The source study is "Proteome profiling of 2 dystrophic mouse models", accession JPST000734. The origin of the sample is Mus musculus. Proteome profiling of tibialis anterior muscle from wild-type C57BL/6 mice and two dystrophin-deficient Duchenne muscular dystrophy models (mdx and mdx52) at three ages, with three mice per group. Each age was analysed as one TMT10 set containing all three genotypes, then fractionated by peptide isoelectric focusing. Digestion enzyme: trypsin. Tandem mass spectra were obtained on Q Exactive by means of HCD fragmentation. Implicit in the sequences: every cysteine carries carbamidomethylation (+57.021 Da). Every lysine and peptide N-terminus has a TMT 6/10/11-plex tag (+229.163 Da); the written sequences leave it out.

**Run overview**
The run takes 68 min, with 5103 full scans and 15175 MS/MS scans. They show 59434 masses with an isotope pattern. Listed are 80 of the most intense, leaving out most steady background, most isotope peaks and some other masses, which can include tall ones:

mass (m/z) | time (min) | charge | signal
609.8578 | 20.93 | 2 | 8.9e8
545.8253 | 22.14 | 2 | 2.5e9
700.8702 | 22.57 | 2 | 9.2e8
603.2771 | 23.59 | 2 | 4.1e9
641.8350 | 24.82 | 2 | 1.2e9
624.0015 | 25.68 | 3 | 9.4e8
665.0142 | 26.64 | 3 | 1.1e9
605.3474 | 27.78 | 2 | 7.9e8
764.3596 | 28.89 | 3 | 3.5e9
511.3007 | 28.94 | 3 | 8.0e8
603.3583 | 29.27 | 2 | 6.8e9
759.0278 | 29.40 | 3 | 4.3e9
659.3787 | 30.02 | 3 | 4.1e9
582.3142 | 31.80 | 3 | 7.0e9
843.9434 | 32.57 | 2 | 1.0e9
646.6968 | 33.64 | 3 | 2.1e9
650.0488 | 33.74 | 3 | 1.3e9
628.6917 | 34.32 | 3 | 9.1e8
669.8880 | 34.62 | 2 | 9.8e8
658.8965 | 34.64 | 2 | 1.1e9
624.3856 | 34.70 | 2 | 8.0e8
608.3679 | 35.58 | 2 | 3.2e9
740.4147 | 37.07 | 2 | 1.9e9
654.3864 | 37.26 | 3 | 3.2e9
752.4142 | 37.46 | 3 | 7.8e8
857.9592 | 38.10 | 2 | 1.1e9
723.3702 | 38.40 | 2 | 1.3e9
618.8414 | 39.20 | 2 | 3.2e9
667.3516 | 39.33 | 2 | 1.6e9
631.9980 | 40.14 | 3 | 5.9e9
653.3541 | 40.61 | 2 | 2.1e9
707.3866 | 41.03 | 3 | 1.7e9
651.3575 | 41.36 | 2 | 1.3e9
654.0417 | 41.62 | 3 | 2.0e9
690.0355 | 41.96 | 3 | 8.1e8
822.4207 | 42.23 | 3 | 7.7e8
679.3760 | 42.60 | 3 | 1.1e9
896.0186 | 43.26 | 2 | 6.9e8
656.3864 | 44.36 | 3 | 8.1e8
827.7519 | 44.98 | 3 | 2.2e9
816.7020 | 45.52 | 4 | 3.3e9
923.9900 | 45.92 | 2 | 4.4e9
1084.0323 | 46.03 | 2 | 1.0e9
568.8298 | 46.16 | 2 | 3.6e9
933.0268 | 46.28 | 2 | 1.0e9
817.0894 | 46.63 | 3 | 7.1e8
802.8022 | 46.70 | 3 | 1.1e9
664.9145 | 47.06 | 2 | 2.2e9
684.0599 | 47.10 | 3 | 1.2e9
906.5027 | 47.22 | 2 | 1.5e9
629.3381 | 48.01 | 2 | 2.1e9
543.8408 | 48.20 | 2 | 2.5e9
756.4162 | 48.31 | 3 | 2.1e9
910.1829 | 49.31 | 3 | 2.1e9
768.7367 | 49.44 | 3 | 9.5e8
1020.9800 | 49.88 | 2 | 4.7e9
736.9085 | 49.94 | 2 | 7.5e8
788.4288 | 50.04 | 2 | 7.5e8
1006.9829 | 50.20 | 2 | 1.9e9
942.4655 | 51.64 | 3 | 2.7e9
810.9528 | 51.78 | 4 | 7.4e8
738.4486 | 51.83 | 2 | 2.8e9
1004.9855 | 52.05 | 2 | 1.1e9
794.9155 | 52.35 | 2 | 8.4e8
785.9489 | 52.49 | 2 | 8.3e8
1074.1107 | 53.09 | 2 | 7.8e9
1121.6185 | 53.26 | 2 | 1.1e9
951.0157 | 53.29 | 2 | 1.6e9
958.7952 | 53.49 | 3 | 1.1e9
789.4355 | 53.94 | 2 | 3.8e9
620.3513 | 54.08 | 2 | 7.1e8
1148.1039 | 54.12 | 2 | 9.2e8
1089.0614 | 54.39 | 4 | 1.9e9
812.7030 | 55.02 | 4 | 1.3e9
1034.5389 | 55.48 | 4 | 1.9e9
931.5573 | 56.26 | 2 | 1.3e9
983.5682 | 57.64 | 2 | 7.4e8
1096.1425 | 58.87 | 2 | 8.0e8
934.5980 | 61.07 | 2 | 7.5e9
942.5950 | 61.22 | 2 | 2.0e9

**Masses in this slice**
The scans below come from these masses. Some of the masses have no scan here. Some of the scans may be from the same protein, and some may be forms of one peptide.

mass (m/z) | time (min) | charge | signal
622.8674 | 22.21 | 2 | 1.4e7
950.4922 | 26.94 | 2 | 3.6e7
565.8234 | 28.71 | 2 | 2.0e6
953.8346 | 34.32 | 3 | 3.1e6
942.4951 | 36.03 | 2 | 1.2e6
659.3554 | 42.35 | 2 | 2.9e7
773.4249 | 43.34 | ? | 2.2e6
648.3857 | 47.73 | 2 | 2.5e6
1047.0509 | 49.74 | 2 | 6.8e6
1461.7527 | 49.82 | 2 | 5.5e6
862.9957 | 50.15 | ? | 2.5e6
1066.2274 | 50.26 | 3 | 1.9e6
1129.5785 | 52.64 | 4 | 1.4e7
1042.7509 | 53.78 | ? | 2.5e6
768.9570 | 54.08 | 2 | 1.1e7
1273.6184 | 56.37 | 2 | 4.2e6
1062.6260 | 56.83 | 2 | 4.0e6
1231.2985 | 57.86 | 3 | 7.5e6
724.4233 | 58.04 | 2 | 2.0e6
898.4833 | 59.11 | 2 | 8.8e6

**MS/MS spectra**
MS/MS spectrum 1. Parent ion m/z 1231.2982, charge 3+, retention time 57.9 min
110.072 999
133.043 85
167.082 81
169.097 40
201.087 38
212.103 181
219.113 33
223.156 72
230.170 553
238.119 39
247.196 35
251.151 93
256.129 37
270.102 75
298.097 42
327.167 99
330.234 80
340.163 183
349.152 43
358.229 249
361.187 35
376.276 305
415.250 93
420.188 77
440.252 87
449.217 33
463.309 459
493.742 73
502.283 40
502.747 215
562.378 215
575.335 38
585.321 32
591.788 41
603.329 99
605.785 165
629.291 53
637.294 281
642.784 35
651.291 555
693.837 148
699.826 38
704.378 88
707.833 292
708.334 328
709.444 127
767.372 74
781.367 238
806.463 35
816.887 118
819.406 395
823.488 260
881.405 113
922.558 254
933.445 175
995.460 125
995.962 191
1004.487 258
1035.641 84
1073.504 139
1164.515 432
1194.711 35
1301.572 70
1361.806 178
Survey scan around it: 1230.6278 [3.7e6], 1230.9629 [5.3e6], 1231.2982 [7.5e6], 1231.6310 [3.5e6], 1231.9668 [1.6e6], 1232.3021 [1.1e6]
Peaks accounted for: 376.276 = y1, 463.309 = y2, 562.378 = y3, 709.444 = y4, 823.488 = y5, 922.558 = y6, 1035.641 = y7, 1361.806 = y11, 358.229 = b1, 415.250 = b2, 502.283 = b3, 603.329 = b4, 704.378 = b5, 819.406 = b6, 933.445 = b7, 1004.487 = b8, 1164.515 = b9, 1301.572 = b10, 651.291 = b10²⁺, 707.833 = b11²⁺, 781.367 = b12²⁺, 816.887 = b13²⁺, 881.405 = b14²⁺, 995.460 = b16²⁺, 806.463 = y5-NH3, 585.321 = b4-H2O, 642.784 = b10-NH3²⁺, 330.234 = a1, 575.335 = a4, 169.097 = PA internal, 201.087 = AE internal, 212.103 = PN internal, 219.113 = FA internal, 223.156 = HL-CO internal, 238.119 = PAS-H2O internal, 251.151 = HL internal, 256.129 = PAS internal, 270.102 = CH-CO internal, 298.097 = CH internal, 327.167 = PASA internal, 340.163 = PNQ internal, 361.187 = VNF internal, 440.252 = PASAI internal, 110.072 = imm. H, 133.043 = imm. C(cam), 230.170 = tag ion, 708.334 = b11²⁺ iso1, 995.962 = b16²⁺ iso1
Best hit: QGSTTDNACHLFAELDPNQPASAIVNFVSK isolated at M+2
ID confidence: 98%
Protein: Tensin-1 (Tns1, E9Q0S6)

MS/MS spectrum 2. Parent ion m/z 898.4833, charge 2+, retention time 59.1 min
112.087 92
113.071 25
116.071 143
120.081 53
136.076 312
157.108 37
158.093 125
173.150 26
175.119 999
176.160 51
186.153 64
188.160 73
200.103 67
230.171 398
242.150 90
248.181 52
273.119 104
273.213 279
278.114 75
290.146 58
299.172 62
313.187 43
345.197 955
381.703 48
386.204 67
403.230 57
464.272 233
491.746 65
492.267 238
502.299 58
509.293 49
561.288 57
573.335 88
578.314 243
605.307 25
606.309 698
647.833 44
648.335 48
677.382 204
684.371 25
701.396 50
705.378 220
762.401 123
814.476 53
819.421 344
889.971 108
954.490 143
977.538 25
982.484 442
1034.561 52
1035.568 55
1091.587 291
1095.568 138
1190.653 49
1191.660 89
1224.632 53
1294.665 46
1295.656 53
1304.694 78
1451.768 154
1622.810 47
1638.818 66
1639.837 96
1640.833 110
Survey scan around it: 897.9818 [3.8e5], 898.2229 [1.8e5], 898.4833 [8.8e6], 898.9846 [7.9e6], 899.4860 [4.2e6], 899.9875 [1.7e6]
Peaks accounted for: 175.119 = y1, 290.146 = y2, 403.230 = y3, 502.299 = y4, 573.335 = y5, 701.396 = y6, 814.476 = y7, 977.538 = y8, 1034.561 = y9, 1091.587 = y10, 1190.653 = y11, 1304.694 = y12, 1451.768 = y13, 345.197 = b1, 492.267 = b2, 606.309 = b3, 705.378 = b4, 762.401 = b5, 819.421 = b6, 982.484 = b7, 1095.568 = b8, 1294.665 = b10, 157.108 = y1-H2O, 158.093 = y1-NH3, 273.119 = y2-NH3, 386.204 = y3-NH3, 684.371 = y6-NH3, 464.272 = a2, 578.314 = a3, 677.382 = a4, 954.490 = a7, 889.971 = prec-NH3²⁺, 200.103 = QA internal, 242.150 = IQ internal, 278.114 = GGY internal, 299.172 = QAV internal, 313.187 = IQA internal, 112.087 = imm. R-NH3, 120.081 = imm. F, 136.076 = imm. Y, 230.171 = tag ion, 1035.568 = y9 iso1
Best hit: DFNVGGYIQAVLDR
ID confidence: 99%
Protein: Glycogen phosphorylase, muscle form (Pygm, Q9WUB3)

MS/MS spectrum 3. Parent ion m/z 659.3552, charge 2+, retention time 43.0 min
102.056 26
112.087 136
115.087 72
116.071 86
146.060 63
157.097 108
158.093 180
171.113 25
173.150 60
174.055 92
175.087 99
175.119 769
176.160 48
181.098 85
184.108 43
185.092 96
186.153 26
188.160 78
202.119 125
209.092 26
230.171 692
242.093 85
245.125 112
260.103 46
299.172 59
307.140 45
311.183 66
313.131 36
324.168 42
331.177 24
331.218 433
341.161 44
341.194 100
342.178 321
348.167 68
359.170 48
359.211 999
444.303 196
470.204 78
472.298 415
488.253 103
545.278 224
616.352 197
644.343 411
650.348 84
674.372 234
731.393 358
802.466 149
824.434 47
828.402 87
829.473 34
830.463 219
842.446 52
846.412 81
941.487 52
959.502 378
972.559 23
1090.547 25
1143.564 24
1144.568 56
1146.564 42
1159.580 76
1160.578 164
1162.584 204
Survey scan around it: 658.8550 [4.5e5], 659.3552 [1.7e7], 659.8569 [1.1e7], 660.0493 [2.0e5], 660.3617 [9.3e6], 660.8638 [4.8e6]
Peaks accounted for: 175.119 = y1, 644.343 = y6, 846.412 = y7, 359.211 = b1, 472.298 = b2, 674.372 = b3, 731.393 = b4, 830.463 = b5, 959.502 = b6, 158.093 = y1-NH3, 245.125 = y2-NH3, 341.194 = y3-H2O, 342.178 = y3-NH3, 828.402 = y7-H2O, 941.487 = b6-H2O, 331.218 = a1, 444.303 = a2, 802.466 = a5, 650.348 = prec-H2O²⁺, 157.097 = GV internal, 185.092 = PS internal, 260.103 = W[Oxidation]G internal, 359.170 = W[Oxidation]GV internal, 102.056 = imm. E, 112.087 = imm. R-NH3, 230.171 = tag ion
Best hit: EIW[Oxidation]GVEPSR
ID confidence: 90%
Protein: Glycogen phosphorylase, muscle form (Pygm, Q9WUB3)

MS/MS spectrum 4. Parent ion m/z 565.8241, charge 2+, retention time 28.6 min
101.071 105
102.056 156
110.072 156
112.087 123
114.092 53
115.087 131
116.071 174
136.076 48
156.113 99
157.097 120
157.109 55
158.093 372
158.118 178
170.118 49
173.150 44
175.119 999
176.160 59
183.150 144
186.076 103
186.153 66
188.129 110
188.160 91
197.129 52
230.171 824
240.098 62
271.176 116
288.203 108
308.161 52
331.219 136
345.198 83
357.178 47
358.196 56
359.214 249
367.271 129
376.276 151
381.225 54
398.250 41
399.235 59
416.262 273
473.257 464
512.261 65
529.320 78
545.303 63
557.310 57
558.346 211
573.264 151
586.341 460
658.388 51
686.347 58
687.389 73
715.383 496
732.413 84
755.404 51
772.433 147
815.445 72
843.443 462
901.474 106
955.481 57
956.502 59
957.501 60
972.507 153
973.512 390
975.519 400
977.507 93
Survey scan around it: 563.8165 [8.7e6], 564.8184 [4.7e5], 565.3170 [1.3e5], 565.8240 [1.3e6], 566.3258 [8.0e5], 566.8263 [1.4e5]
Peaks accounted for: 175.119 = y1, 288.203 = y2, 416.262 = y3, 545.303 = y4, 658.388 = y5, 772.433 = y6, 359.214 = b1, 473.257 = b2, 586.341 = b3, 715.383 = b4, 843.443 = b5, 157.109 = y1-H2O, 158.093 = y1-NH3, 271.176 = y2-NH3, 398.250 = y3-H2O, 399.235 = y3-NH3, 755.404 = y6-NH3, 331.219 = a1, 558.346 = a3, 687.389 = a4, 815.445 = a5, 557.310 = prec-NH3²⁺, 357.178 = NLE internal, 101.071 = imm. Q, 102.056 = imm. E, 112.087 = imm. R-NH3, 230.171 = tag ion
Best hit: ENLEQLR
ID confidence: 85%
Competing matches: ENIEQLR, probability 15%
Mass alone cannot separate the I and L versions.
Protein: Guanylate-binding protein 9 (Gbp9, Q8BTS3) (or a close relative)

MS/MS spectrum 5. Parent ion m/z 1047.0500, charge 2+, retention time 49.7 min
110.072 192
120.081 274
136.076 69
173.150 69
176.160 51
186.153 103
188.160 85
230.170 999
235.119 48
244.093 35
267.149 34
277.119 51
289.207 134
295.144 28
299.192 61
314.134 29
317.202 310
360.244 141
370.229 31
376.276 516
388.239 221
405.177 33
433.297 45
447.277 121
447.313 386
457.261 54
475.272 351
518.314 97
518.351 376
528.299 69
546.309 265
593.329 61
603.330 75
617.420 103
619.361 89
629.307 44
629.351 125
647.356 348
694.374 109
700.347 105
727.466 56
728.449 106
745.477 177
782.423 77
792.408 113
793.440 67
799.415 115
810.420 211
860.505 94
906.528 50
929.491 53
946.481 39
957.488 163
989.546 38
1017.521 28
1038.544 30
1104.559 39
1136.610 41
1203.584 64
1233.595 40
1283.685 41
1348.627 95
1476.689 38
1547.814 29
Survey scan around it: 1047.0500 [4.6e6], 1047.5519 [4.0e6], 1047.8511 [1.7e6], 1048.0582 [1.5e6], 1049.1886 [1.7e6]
Peaks accounted for: 376.276 = y1, 447.313 = y2, 518.351 = y3, 617.420 = y4, 745.477 = y5, 860.505 = y6, 989.546 = y7, 1136.610 = y8, 1283.685 = y9, 317.202 = b1, 388.239 = b2, 475.272 = b3, 546.309 = b4, 647.356 = b5, 810.420 = b6, 957.488 = b7, 1104.559 = b8, 1233.595 = b9, 1348.627 = b10, 1476.689 = b11, 728.449 = y5-NH3, 370.229 = b2-H2O, 457.261 = b3-H2O, 528.299 = b4-H2O, 629.351 = b5-H2O, 792.408 = b6-H2O, 289.207 = a1, 360.244 = a2, 447.277 = a3, 518.314 = a4, 619.361 = a5, 782.423 = a6, 929.491 = a7, 1038.544 = prec-NH3²⁺, 244.093 = DQ internal, 267.149 = FF-CO internal, 277.119 = FE internal, 295.144 = FF internal, 120.081 = imm. F, 136.076 = imm. Y, 230.170 = tag ion
Best hit: SASATYFFEDQVAAK
ID confidence: 99%
Protein: Platelet-activating factor acetylhydrolase (Pla2g7, Q60963)

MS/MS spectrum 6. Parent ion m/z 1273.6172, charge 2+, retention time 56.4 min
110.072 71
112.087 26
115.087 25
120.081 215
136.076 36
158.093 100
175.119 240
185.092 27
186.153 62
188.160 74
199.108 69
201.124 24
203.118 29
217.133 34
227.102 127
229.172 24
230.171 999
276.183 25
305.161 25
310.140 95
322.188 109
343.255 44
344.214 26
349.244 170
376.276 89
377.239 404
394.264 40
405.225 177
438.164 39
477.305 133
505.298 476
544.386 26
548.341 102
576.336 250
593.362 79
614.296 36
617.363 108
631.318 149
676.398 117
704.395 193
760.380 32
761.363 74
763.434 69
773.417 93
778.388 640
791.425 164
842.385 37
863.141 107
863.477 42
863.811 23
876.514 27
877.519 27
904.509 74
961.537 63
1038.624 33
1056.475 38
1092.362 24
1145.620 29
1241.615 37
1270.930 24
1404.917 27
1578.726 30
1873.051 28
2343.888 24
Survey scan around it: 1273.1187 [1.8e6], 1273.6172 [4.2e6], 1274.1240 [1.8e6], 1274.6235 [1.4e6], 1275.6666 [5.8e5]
Peaks accounted for: 175.119 = y1, 322.188 = y2, 842.385 = y6, 377.239 = b1, 505.298 = b2, 576.336 = b3, 704.395 = b4, 791.425 = b5, 904.509 = b6, 961.537 = b7, 158.093 = y1-NH3, 305.161 = y2-NH3, 405.225 = y3-CH4SO, 631.318 = y5-CH4SO, 778.388 = y6-CH4SO, 1056.475 = y8-CH4SO, 773.417 = b5-H2O, 1145.620 = b9-H2O, 349.244 = a1, 477.305 = a2, 548.341 = a3, 676.398 = a4, 763.434 = a5, 876.514 = a6, 199.108 = PE-CO internal, 201.124 = SL internal, 227.102 = PE internal, 112.087 = imm. R-NH3, 120.081 = imm. F, 136.076 = imm. Y, 230.171 = tag ion, 877.519 = a6 iso1
Best hit: FQAQSLGTTYVYDFPEM[Oxidation]FR isolated at M+1
ID confidence: 75%
Competing matches: FQAQSLGTTYVYDFP[Oxidation]EMFR isolated at M+1, probability 20%
The fragments leave the site open.
Protein: Acetyl-CoA carboxylase 2 (Acacb, E9Q4Z2)

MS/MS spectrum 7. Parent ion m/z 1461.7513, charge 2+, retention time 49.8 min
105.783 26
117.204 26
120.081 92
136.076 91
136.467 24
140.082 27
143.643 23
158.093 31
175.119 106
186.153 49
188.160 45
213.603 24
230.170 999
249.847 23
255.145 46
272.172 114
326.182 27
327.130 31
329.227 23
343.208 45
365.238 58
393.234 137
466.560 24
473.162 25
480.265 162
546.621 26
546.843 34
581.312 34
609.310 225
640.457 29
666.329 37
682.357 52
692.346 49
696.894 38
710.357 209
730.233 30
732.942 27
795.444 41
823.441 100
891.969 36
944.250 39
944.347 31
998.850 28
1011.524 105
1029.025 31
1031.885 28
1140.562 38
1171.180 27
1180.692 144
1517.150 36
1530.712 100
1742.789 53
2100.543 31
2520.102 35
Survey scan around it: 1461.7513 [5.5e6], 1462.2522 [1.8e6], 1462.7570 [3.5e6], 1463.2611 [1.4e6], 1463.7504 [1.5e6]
Peaks accounted for: 175.119 = y1, 272.172 = y2, 343.208 = y3, 1011.524 = y9, 1140.562 = y10, 1530.712 = y13, 1742.789 = y15, 393.234 = b1, 480.265 = b2, 609.310 = b3, 710.357 = b4, 823.441 = b5, 1180.692 = b6, 891.969 = b11²⁺, 158.093 = y1-NH3, 255.145 = y2-NH3, 326.182 = y3-NH3, 692.346 = b4-H2O, 365.238 = a1, 581.312 = a3, 682.357 = a4, 795.444 = a5, 327.130 = PDN internal, 120.081 = imm. F, 136.076 = imm. Y, 230.170 = tag ion
Best hit: YSETLKPDNFEESGYTFIAPR
ID confidence: 99%
Protein: Voltage-dependent calcium channel subunit alpha-2/delta-1 (Cacna2d1, O08532)

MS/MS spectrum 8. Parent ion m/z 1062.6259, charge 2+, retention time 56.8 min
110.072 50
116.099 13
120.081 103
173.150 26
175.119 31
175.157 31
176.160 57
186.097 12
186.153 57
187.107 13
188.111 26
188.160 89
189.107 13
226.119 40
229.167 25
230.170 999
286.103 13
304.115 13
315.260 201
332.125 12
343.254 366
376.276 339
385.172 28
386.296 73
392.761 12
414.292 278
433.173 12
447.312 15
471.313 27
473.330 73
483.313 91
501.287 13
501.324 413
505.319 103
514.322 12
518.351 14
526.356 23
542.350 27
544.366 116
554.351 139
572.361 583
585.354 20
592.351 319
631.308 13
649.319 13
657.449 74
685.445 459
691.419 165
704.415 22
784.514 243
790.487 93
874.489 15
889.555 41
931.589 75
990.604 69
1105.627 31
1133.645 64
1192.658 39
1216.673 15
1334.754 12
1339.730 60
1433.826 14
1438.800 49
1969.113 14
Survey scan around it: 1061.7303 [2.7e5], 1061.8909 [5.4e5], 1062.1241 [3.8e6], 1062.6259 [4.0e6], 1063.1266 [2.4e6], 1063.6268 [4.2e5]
Peaks accounted for: 376.276 = y1, 505.319 = y2, 592.351 = y3, 691.419 = y4, 790.487 = y5, 889.555 = y6, 990.604 = y7, 1105.627 = y8, 1192.658 = y9, 1339.730 = y10, 1438.800 = y11, 343.254 = b1, 414.292 = b2, 501.324 = b3, 572.361 = b4, 685.445 = b5, 784.514 = b6, 931.589 = b7, 1133.645 = b9, 483.313 = b3-H2O, 554.351 = b4-H2O, 1216.673 = b10-H2O, 315.260 = a1, 386.296 = a2, 473.330 = a3, 544.366 = a4, 657.449 = a5, 187.107 = VS internal, 286.103 = SDT-H2O internal, 304.115 = SDT internal, 120.081 = imm. F, 230.170 = tag ion
Best hit: LASAIVFSDTVVVSEK isolated at M+1
ID confidence: 99%
Protein: E3 UFM1-protein ligase 1 (Ufl1, Q8CCJ3)

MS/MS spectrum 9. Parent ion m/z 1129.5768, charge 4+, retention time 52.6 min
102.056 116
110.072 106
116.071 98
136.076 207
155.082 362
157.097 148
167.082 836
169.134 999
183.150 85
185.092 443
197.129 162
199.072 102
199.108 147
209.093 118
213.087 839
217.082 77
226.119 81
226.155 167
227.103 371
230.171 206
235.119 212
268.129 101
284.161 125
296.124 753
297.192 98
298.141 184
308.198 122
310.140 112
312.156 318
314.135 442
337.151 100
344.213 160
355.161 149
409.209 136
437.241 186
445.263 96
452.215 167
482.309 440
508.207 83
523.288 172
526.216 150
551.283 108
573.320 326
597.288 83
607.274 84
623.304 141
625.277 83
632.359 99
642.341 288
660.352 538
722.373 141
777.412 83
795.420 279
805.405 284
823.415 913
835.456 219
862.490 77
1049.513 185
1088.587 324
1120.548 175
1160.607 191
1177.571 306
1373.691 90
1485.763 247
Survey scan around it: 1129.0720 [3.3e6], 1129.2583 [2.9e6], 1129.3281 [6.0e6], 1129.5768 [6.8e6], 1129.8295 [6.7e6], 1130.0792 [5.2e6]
Peaks accounted for: 482.309 = y4, 862.490 = y8, 1088.587 = y10, 1485.763 = y13, 1160.607 = y21²⁺, 344.213 = b1, 445.263 = b2, 573.320 = b3, 660.352 = b4, 823.415 = b5, 1049.513 = b7, 1120.548 = b8, 1177.571 = b9, 1373.691 = b11, 642.341 = b4-H2O, 805.405 = b5-H2O, 632.359 = a4, 795.420 = a5, 226.119 = AGP internal, 284.161 = VPS internal, 296.124 = PSE-H2O internal, 298.141 = PEA internal, 308.198 = PPL internal, 312.156 = PDV internal, 314.135 = PSE internal, 355.161 = PEAG internal, 409.209 = PDVP internal, 437.241 = PPLE internal, 452.215 = PEAGP internal, 526.216 = PSEPD internal, 551.283 = PEAGPV internal, 623.304 = PPLEGE internal, 102.056 = imm. E, 110.072 = imm. H, 136.076 = imm. Y, 230.171 = tag ion
Best hit: NTQSYPEAGPVPSEPDVPVPPLEGEVLPHYPESGHVPPLR isolated at M+2
ID confidence: 90%
Protein: Nidogen-2 (Nid2, O88322)

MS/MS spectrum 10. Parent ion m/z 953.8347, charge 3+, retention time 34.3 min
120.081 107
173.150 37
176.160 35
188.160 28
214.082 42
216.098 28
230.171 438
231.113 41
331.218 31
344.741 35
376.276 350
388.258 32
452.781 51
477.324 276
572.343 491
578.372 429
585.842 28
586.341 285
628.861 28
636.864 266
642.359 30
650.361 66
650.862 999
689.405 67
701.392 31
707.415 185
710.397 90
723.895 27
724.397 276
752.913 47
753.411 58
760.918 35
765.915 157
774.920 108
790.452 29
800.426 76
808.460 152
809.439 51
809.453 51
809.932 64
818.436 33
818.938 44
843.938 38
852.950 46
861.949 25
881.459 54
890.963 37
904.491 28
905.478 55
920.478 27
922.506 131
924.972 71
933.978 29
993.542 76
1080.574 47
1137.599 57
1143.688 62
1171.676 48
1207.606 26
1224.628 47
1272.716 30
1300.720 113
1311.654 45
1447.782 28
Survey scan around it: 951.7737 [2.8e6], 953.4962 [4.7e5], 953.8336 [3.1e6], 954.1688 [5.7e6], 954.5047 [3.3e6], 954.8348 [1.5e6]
Peaks accounted for: 376.276 = y1, 477.324 = y2, 578.372 = y3, 707.415 = y4, 808.460 = y5, 922.506 = y6, 993.542 = y7, 1080.574 = y8, 1137.599 = y9, 1224.628 = y10, 1311.654 = y11, 331.218 = b1, 344.741 = b2²⁺, 388.258 = b3²⁺, 452.781 = b4²⁺, 1171.676 = b7, 586.341 = b7²⁺, 1300.720 = b8, 650.862 = b8²⁺, 1447.782 = b9, 724.397 = b9²⁺, 774.920 = b10²⁺, 818.436 = b11²⁺, 861.949 = b12²⁺, 933.978 = b14²⁺, 689.405 = y4-H2O, 790.452 = y5-H2O, 904.491 = y6-H2O, 905.478 = y6-NH3, 1207.606 = y10-NH3, 765.915 = b10-H2O²⁺, 852.950 = b12-H2O²⁺, 881.459 = b13-H2O²⁺, 924.972 = b14-H2O²⁺, 1272.716 = a8, 216.098 = NT internal, 120.081 = imm. F, 230.171 = tag ion, 818.938 = b11²⁺ iso1
Best hit: TKSEN[Ammonia-loss]GLEFTSSGSANTETTK
ID confidence: 70%
Competing matches: something unlisted, probability 30%
Protein: Non-selective voltage-gated ion channel VDAC1 (Vdac1, Q60932), if the peptide is right

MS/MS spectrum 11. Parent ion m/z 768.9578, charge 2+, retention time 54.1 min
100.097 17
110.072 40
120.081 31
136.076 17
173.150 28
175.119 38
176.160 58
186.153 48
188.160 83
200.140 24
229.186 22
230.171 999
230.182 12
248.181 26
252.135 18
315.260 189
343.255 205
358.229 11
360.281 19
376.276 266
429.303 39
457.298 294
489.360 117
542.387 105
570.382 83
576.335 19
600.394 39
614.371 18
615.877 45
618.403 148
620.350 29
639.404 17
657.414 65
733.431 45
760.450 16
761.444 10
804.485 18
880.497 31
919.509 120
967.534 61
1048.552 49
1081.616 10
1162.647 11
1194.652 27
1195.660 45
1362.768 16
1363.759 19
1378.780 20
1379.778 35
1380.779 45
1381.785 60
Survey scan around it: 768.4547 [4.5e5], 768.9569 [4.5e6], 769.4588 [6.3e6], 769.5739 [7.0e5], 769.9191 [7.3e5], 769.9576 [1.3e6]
Peaks accounted for: 376.276 = y1, 489.360 = y2, 618.403 = y3, 733.431 = y4, 880.497 = y5, 967.534 = y6, 1194.652 = y8, 343.255 = b1, 457.298 = b2, 570.382 = b3, 657.414 = b4, 804.485 = b5, 919.509 = b6, 1048.552 = b7, 600.394 = y3-H2O, 639.404 = b4-H2O, 315.260 = a1, 429.303 = a2, 542.387 = a3, 760.450 = prec-NH3²⁺, 120.081 = imm. F, 230.171 = tag ion
Best hit: INISFDELK
ID confidence: 99%
Protein: GDP-Man:Man(3)GlcNAc(2)-PP-Dol alpha-1,2-mannosyltransferase (Alg11, Q3TZM9)

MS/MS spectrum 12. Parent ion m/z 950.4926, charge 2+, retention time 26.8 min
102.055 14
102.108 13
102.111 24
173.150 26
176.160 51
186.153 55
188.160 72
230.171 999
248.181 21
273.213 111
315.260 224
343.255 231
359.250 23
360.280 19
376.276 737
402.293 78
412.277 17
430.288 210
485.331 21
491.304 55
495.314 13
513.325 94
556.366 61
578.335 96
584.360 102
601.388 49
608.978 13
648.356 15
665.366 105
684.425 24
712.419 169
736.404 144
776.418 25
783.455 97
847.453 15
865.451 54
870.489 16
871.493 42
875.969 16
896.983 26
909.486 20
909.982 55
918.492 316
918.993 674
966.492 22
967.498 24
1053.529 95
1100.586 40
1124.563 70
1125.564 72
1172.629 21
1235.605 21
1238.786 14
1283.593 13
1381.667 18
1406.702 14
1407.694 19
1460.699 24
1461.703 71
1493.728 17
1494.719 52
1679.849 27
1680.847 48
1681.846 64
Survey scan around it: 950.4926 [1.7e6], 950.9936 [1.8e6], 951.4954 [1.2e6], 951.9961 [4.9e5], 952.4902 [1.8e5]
Peaks accounted for: 376.276 = y1, 491.304 = y2, 578.335 = y3, 665.366 = y4, 736.404 = y5, 865.451 = y6, 966.492 = y7, 1053.529 = y8, 1124.563 = y9, 343.255 = b1, 430.288 = b2, 648.356 = b4, 776.418 = b5, 847.453 = b6, 1235.605 = b10, 359.250 = y1-NH3, 1406.702 = y12-CH4SO, 1493.728 = y13-CH4SO, 412.277 = b2-H2O, 513.325 = b3-CH4SO, 584.360 = b4-CH4SO, 712.419 = b5-CH4SO, 783.455 = b6-CH4SO, 870.489 = b7-CH4SO, 1100.586 = b9-CH4SO, 1460.699 = b13-CH4SO, 315.260 = a1, 402.293 = a2, 918.492 = prec-CH4SO²⁺, 102.055 = imm. E, 230.171 = tag ion, 918.993 = prec-CH4SO²⁺ iso1, 967.498 = y7 iso1, 1125.564 = y9 iso1, 1407.694 = y12-CH4SO iso1
Best hit: LSM[Oxidation]AQASTEASSDK
ID confidence: 99%
Protein: Protein-arginine deiminase type-2 (Padi2, Q08642)

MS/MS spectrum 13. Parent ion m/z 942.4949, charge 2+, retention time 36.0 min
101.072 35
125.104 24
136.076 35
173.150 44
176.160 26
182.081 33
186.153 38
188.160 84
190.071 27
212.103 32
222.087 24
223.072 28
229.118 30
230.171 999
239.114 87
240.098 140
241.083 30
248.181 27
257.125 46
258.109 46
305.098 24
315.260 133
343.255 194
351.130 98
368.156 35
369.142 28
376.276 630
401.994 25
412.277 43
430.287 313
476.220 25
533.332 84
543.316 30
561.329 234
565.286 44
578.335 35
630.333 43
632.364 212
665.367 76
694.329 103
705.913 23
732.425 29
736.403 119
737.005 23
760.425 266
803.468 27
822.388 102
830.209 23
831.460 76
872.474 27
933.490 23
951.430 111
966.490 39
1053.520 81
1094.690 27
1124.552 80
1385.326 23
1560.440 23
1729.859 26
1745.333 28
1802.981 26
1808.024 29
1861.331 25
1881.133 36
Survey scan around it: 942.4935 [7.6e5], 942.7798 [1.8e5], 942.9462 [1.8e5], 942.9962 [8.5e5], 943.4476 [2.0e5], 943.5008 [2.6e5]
Compared with scan 12, this peptide measures about 16.00 Da lighter. The peaks in common include scan 12's b1, b2, y1, y3, y4, y5, y7 and y8. Shifted by that mass: that scan's b4 to 632.364, b5 to 760.425, b6 to 831.460.
Peaks accounted for: 376.276 = y1, 578.335 = y3, 665.367 = y4, 736.403 = y5, 966.490 = y7, 1053.520 = y8, 343.255 = b1, 430.287 = b2, 561.329 = b3, 632.364 = b4, 760.425 = b5, 831.460 = b6, 412.277 = b2-H2O, 543.316 = b3-H2O, 315.260 = a1, 533.332 = a3, 732.425 = a5, 803.468 = a6, 933.490 = prec-H2O²⁺, 101.072 = imm. Q, 230.171 = tag ion
Best hit: LSMAQASTEASSDK
ID confidence: 99%
Protein: Protein-arginine deiminase type-2 (Padi2, Q08642)

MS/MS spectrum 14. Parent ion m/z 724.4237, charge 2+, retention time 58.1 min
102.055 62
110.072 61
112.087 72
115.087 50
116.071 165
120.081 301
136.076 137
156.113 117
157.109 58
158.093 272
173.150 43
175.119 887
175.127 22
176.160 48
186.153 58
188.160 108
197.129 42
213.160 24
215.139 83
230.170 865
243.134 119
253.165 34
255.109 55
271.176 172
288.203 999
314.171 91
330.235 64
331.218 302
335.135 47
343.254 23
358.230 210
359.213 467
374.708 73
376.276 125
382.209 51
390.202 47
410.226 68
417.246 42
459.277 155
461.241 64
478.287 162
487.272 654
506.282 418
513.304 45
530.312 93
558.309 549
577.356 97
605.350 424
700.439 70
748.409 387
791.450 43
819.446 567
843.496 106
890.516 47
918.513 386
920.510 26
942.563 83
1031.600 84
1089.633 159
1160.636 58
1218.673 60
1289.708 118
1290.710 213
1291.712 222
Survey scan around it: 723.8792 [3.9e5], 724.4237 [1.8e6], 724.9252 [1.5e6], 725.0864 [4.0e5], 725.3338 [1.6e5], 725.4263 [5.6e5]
Peaks accounted for: 175.119 = y1, 288.203 = y2, 417.246 = y3, 700.439 = y6, 843.496 = y7, 942.563 = y8, 1089.633 = y9, 359.213 = b1, 506.282 = b2, 605.350 = b3, 748.409 = b4, 819.446 = b5, 918.513 = b6, 1031.600 = b7, 1160.636 = b8, 157.109 = y1-H2O, 158.093 = y1-NH3, 271.176 = y2-NH3, 513.304 = y4-NH3, 331.218 = a1, 478.287 = a2, 577.356 = a3, 791.450 = a5, 890.516 = a6, 213.160 = VL internal, 215.139 = VE[Methyl]-CO internal, 243.134 = VE[Methyl] internal, 314.171 = VE[Methyl]A internal, 390.202 = FVE[Methyl] internal, 461.241 = FVE[Methyl]A internal, 102.055 = imm. E, 112.087 = imm. R-NH3, 120.081 = imm. F, 230.170 = tag ion
Best hit: EFVE[Methyl]AVLELR
ID confidence: 90%
Protein: Core histone macro-H2A.1 (Macroh2a1, Q9QZQ8)

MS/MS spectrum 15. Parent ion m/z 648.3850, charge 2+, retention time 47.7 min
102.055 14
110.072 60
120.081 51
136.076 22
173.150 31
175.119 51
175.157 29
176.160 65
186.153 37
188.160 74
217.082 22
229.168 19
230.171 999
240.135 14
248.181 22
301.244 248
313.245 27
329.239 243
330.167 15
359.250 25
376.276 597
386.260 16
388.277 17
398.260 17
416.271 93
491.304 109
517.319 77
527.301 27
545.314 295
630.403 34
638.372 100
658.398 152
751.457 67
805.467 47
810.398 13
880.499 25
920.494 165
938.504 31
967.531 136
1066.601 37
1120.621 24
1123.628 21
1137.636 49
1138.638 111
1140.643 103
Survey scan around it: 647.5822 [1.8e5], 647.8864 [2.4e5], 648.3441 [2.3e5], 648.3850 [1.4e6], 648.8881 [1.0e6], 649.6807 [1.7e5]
Peaks accounted for: 376.276 = y1, 491.304 = y2, 638.372 = y3, 751.457 = y4, 880.499 = y5, 967.531 = y6, 329.239 = b1, 416.271 = b2, 545.314 = b3, 658.398 = b4, 805.467 = b5, 920.494 = b6, 359.250 = y1-NH3, 398.260 = b2-H2O, 527.301 = b3-H2O, 301.244 = a1, 388.277 = a2, 517.319 = a3, 630.403 = a4, 217.082 = SE internal, 330.167 = SEL internal, 102.055 = imm. E, 120.081 = imm. F, 230.171 = tag ion
Best hit: VSELFDK
ID confidence: 99%
Protein: Sorting nexin-6 (Snx6, Q6P8X1)

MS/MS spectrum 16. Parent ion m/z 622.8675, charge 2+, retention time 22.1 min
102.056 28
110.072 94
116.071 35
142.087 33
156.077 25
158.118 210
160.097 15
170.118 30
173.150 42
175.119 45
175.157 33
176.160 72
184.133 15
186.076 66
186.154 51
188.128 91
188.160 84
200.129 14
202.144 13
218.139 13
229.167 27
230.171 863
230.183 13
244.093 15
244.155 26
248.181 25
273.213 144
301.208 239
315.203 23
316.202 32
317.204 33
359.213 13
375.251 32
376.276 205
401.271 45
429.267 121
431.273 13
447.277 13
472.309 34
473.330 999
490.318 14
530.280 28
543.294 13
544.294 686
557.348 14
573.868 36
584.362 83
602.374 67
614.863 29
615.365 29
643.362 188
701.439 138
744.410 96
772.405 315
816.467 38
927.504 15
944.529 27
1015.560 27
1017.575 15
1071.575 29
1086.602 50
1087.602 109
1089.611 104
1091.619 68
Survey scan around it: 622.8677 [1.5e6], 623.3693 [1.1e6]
Peaks accounted for: 376.276 = y1, 473.330 = y2, 602.374 = y3, 701.439 = y4, 816.467 = y5, 944.529 = y6, 301.208 = b1, 429.267 = b2, 544.294 = b3, 643.362 = b4, 772.405 = b5, 584.362 = y3-H2O, 927.504 = y6-NH3, 273.213 = a1, 401.271 = a2, 615.365 = a4, 744.410 = a5, 244.093 = QD internal, 102.056 = imm. E, 230.171 = tag ion
Best hit: AQDVEPK
ID confidence: 99%
Protein: Tensin-1 (Tns1, E9Q0S6)

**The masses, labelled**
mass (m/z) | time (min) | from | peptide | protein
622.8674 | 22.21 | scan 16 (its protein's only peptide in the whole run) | AQDVEPK | Tns1 (rests on one peptide)
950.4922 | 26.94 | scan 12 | LSM[Oxidation]AQASTEASSDK | Padi2
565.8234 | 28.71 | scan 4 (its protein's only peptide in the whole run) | ENLEQLR | Gbp9 (or a close relative) (rests on one peptide)
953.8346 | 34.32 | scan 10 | TKSEN[Ammonia-loss]GLEFTSSGSANTETTK (uncertain) | Vdac1, if the peptide is right
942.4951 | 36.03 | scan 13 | LSMAQASTEASSDK | Padi2
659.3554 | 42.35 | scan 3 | EIW[Oxidation]GVEPSR | Pygm
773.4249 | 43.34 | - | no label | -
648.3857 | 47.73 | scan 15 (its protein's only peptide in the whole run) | VSELFDK | Snx6 (rests on one peptide)
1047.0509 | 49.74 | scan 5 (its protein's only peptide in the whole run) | SASATYFFEDQVAAK | Pla2g7 (rests on one peptide)
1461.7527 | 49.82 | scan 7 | YSETLKPDNFEESGYTFIAPR | Cacna2d1
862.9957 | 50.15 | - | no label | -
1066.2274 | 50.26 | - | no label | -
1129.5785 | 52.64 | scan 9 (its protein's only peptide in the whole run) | NTQSYPEAGPVPSEPDVPVPPLEGEVLPHYPESGHVPPLR isolated at M+2 | Nid2 (rests on one peptide)
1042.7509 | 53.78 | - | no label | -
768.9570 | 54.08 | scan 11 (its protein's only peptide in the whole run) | INISFDELK | Alg11 (rests on one peptide)
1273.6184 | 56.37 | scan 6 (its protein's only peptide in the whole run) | FQAQSLGTTYVYDFPEM[Oxidation]FR isolated at M+1 (site uncertain) | Acacb (rests on one peptide)
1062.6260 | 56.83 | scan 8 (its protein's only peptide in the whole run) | LASAIVFSDTVVVSEK isolated at M+1 | Ufl1 (rests on one peptide)
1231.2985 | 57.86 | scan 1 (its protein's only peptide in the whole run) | QGSTTDNACHLFAELDPNQPASAIVNFVSK isolated at M+2 | Tns1 (rests on one peptide)
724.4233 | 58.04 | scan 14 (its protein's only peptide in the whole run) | EFVE[Methyl]AVLELR | Macroh2a1 (rests on one peptide)
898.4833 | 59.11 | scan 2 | DFNVGGYIQAVLDR | Pygm

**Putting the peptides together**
- Scans 1 and 16: 2 peptides of Tensin-1 (Tns1, E9Q0S6). These scans cover residues 1194-1200 and 1850-1879 of its 1888 residues.
- Scans 2 and 3: 2 peptides of Glycogen phosphorylase, muscle form (Pygm, Q9WUB3). These scans cover residues 257-270 and 824-832 of its 842 residues.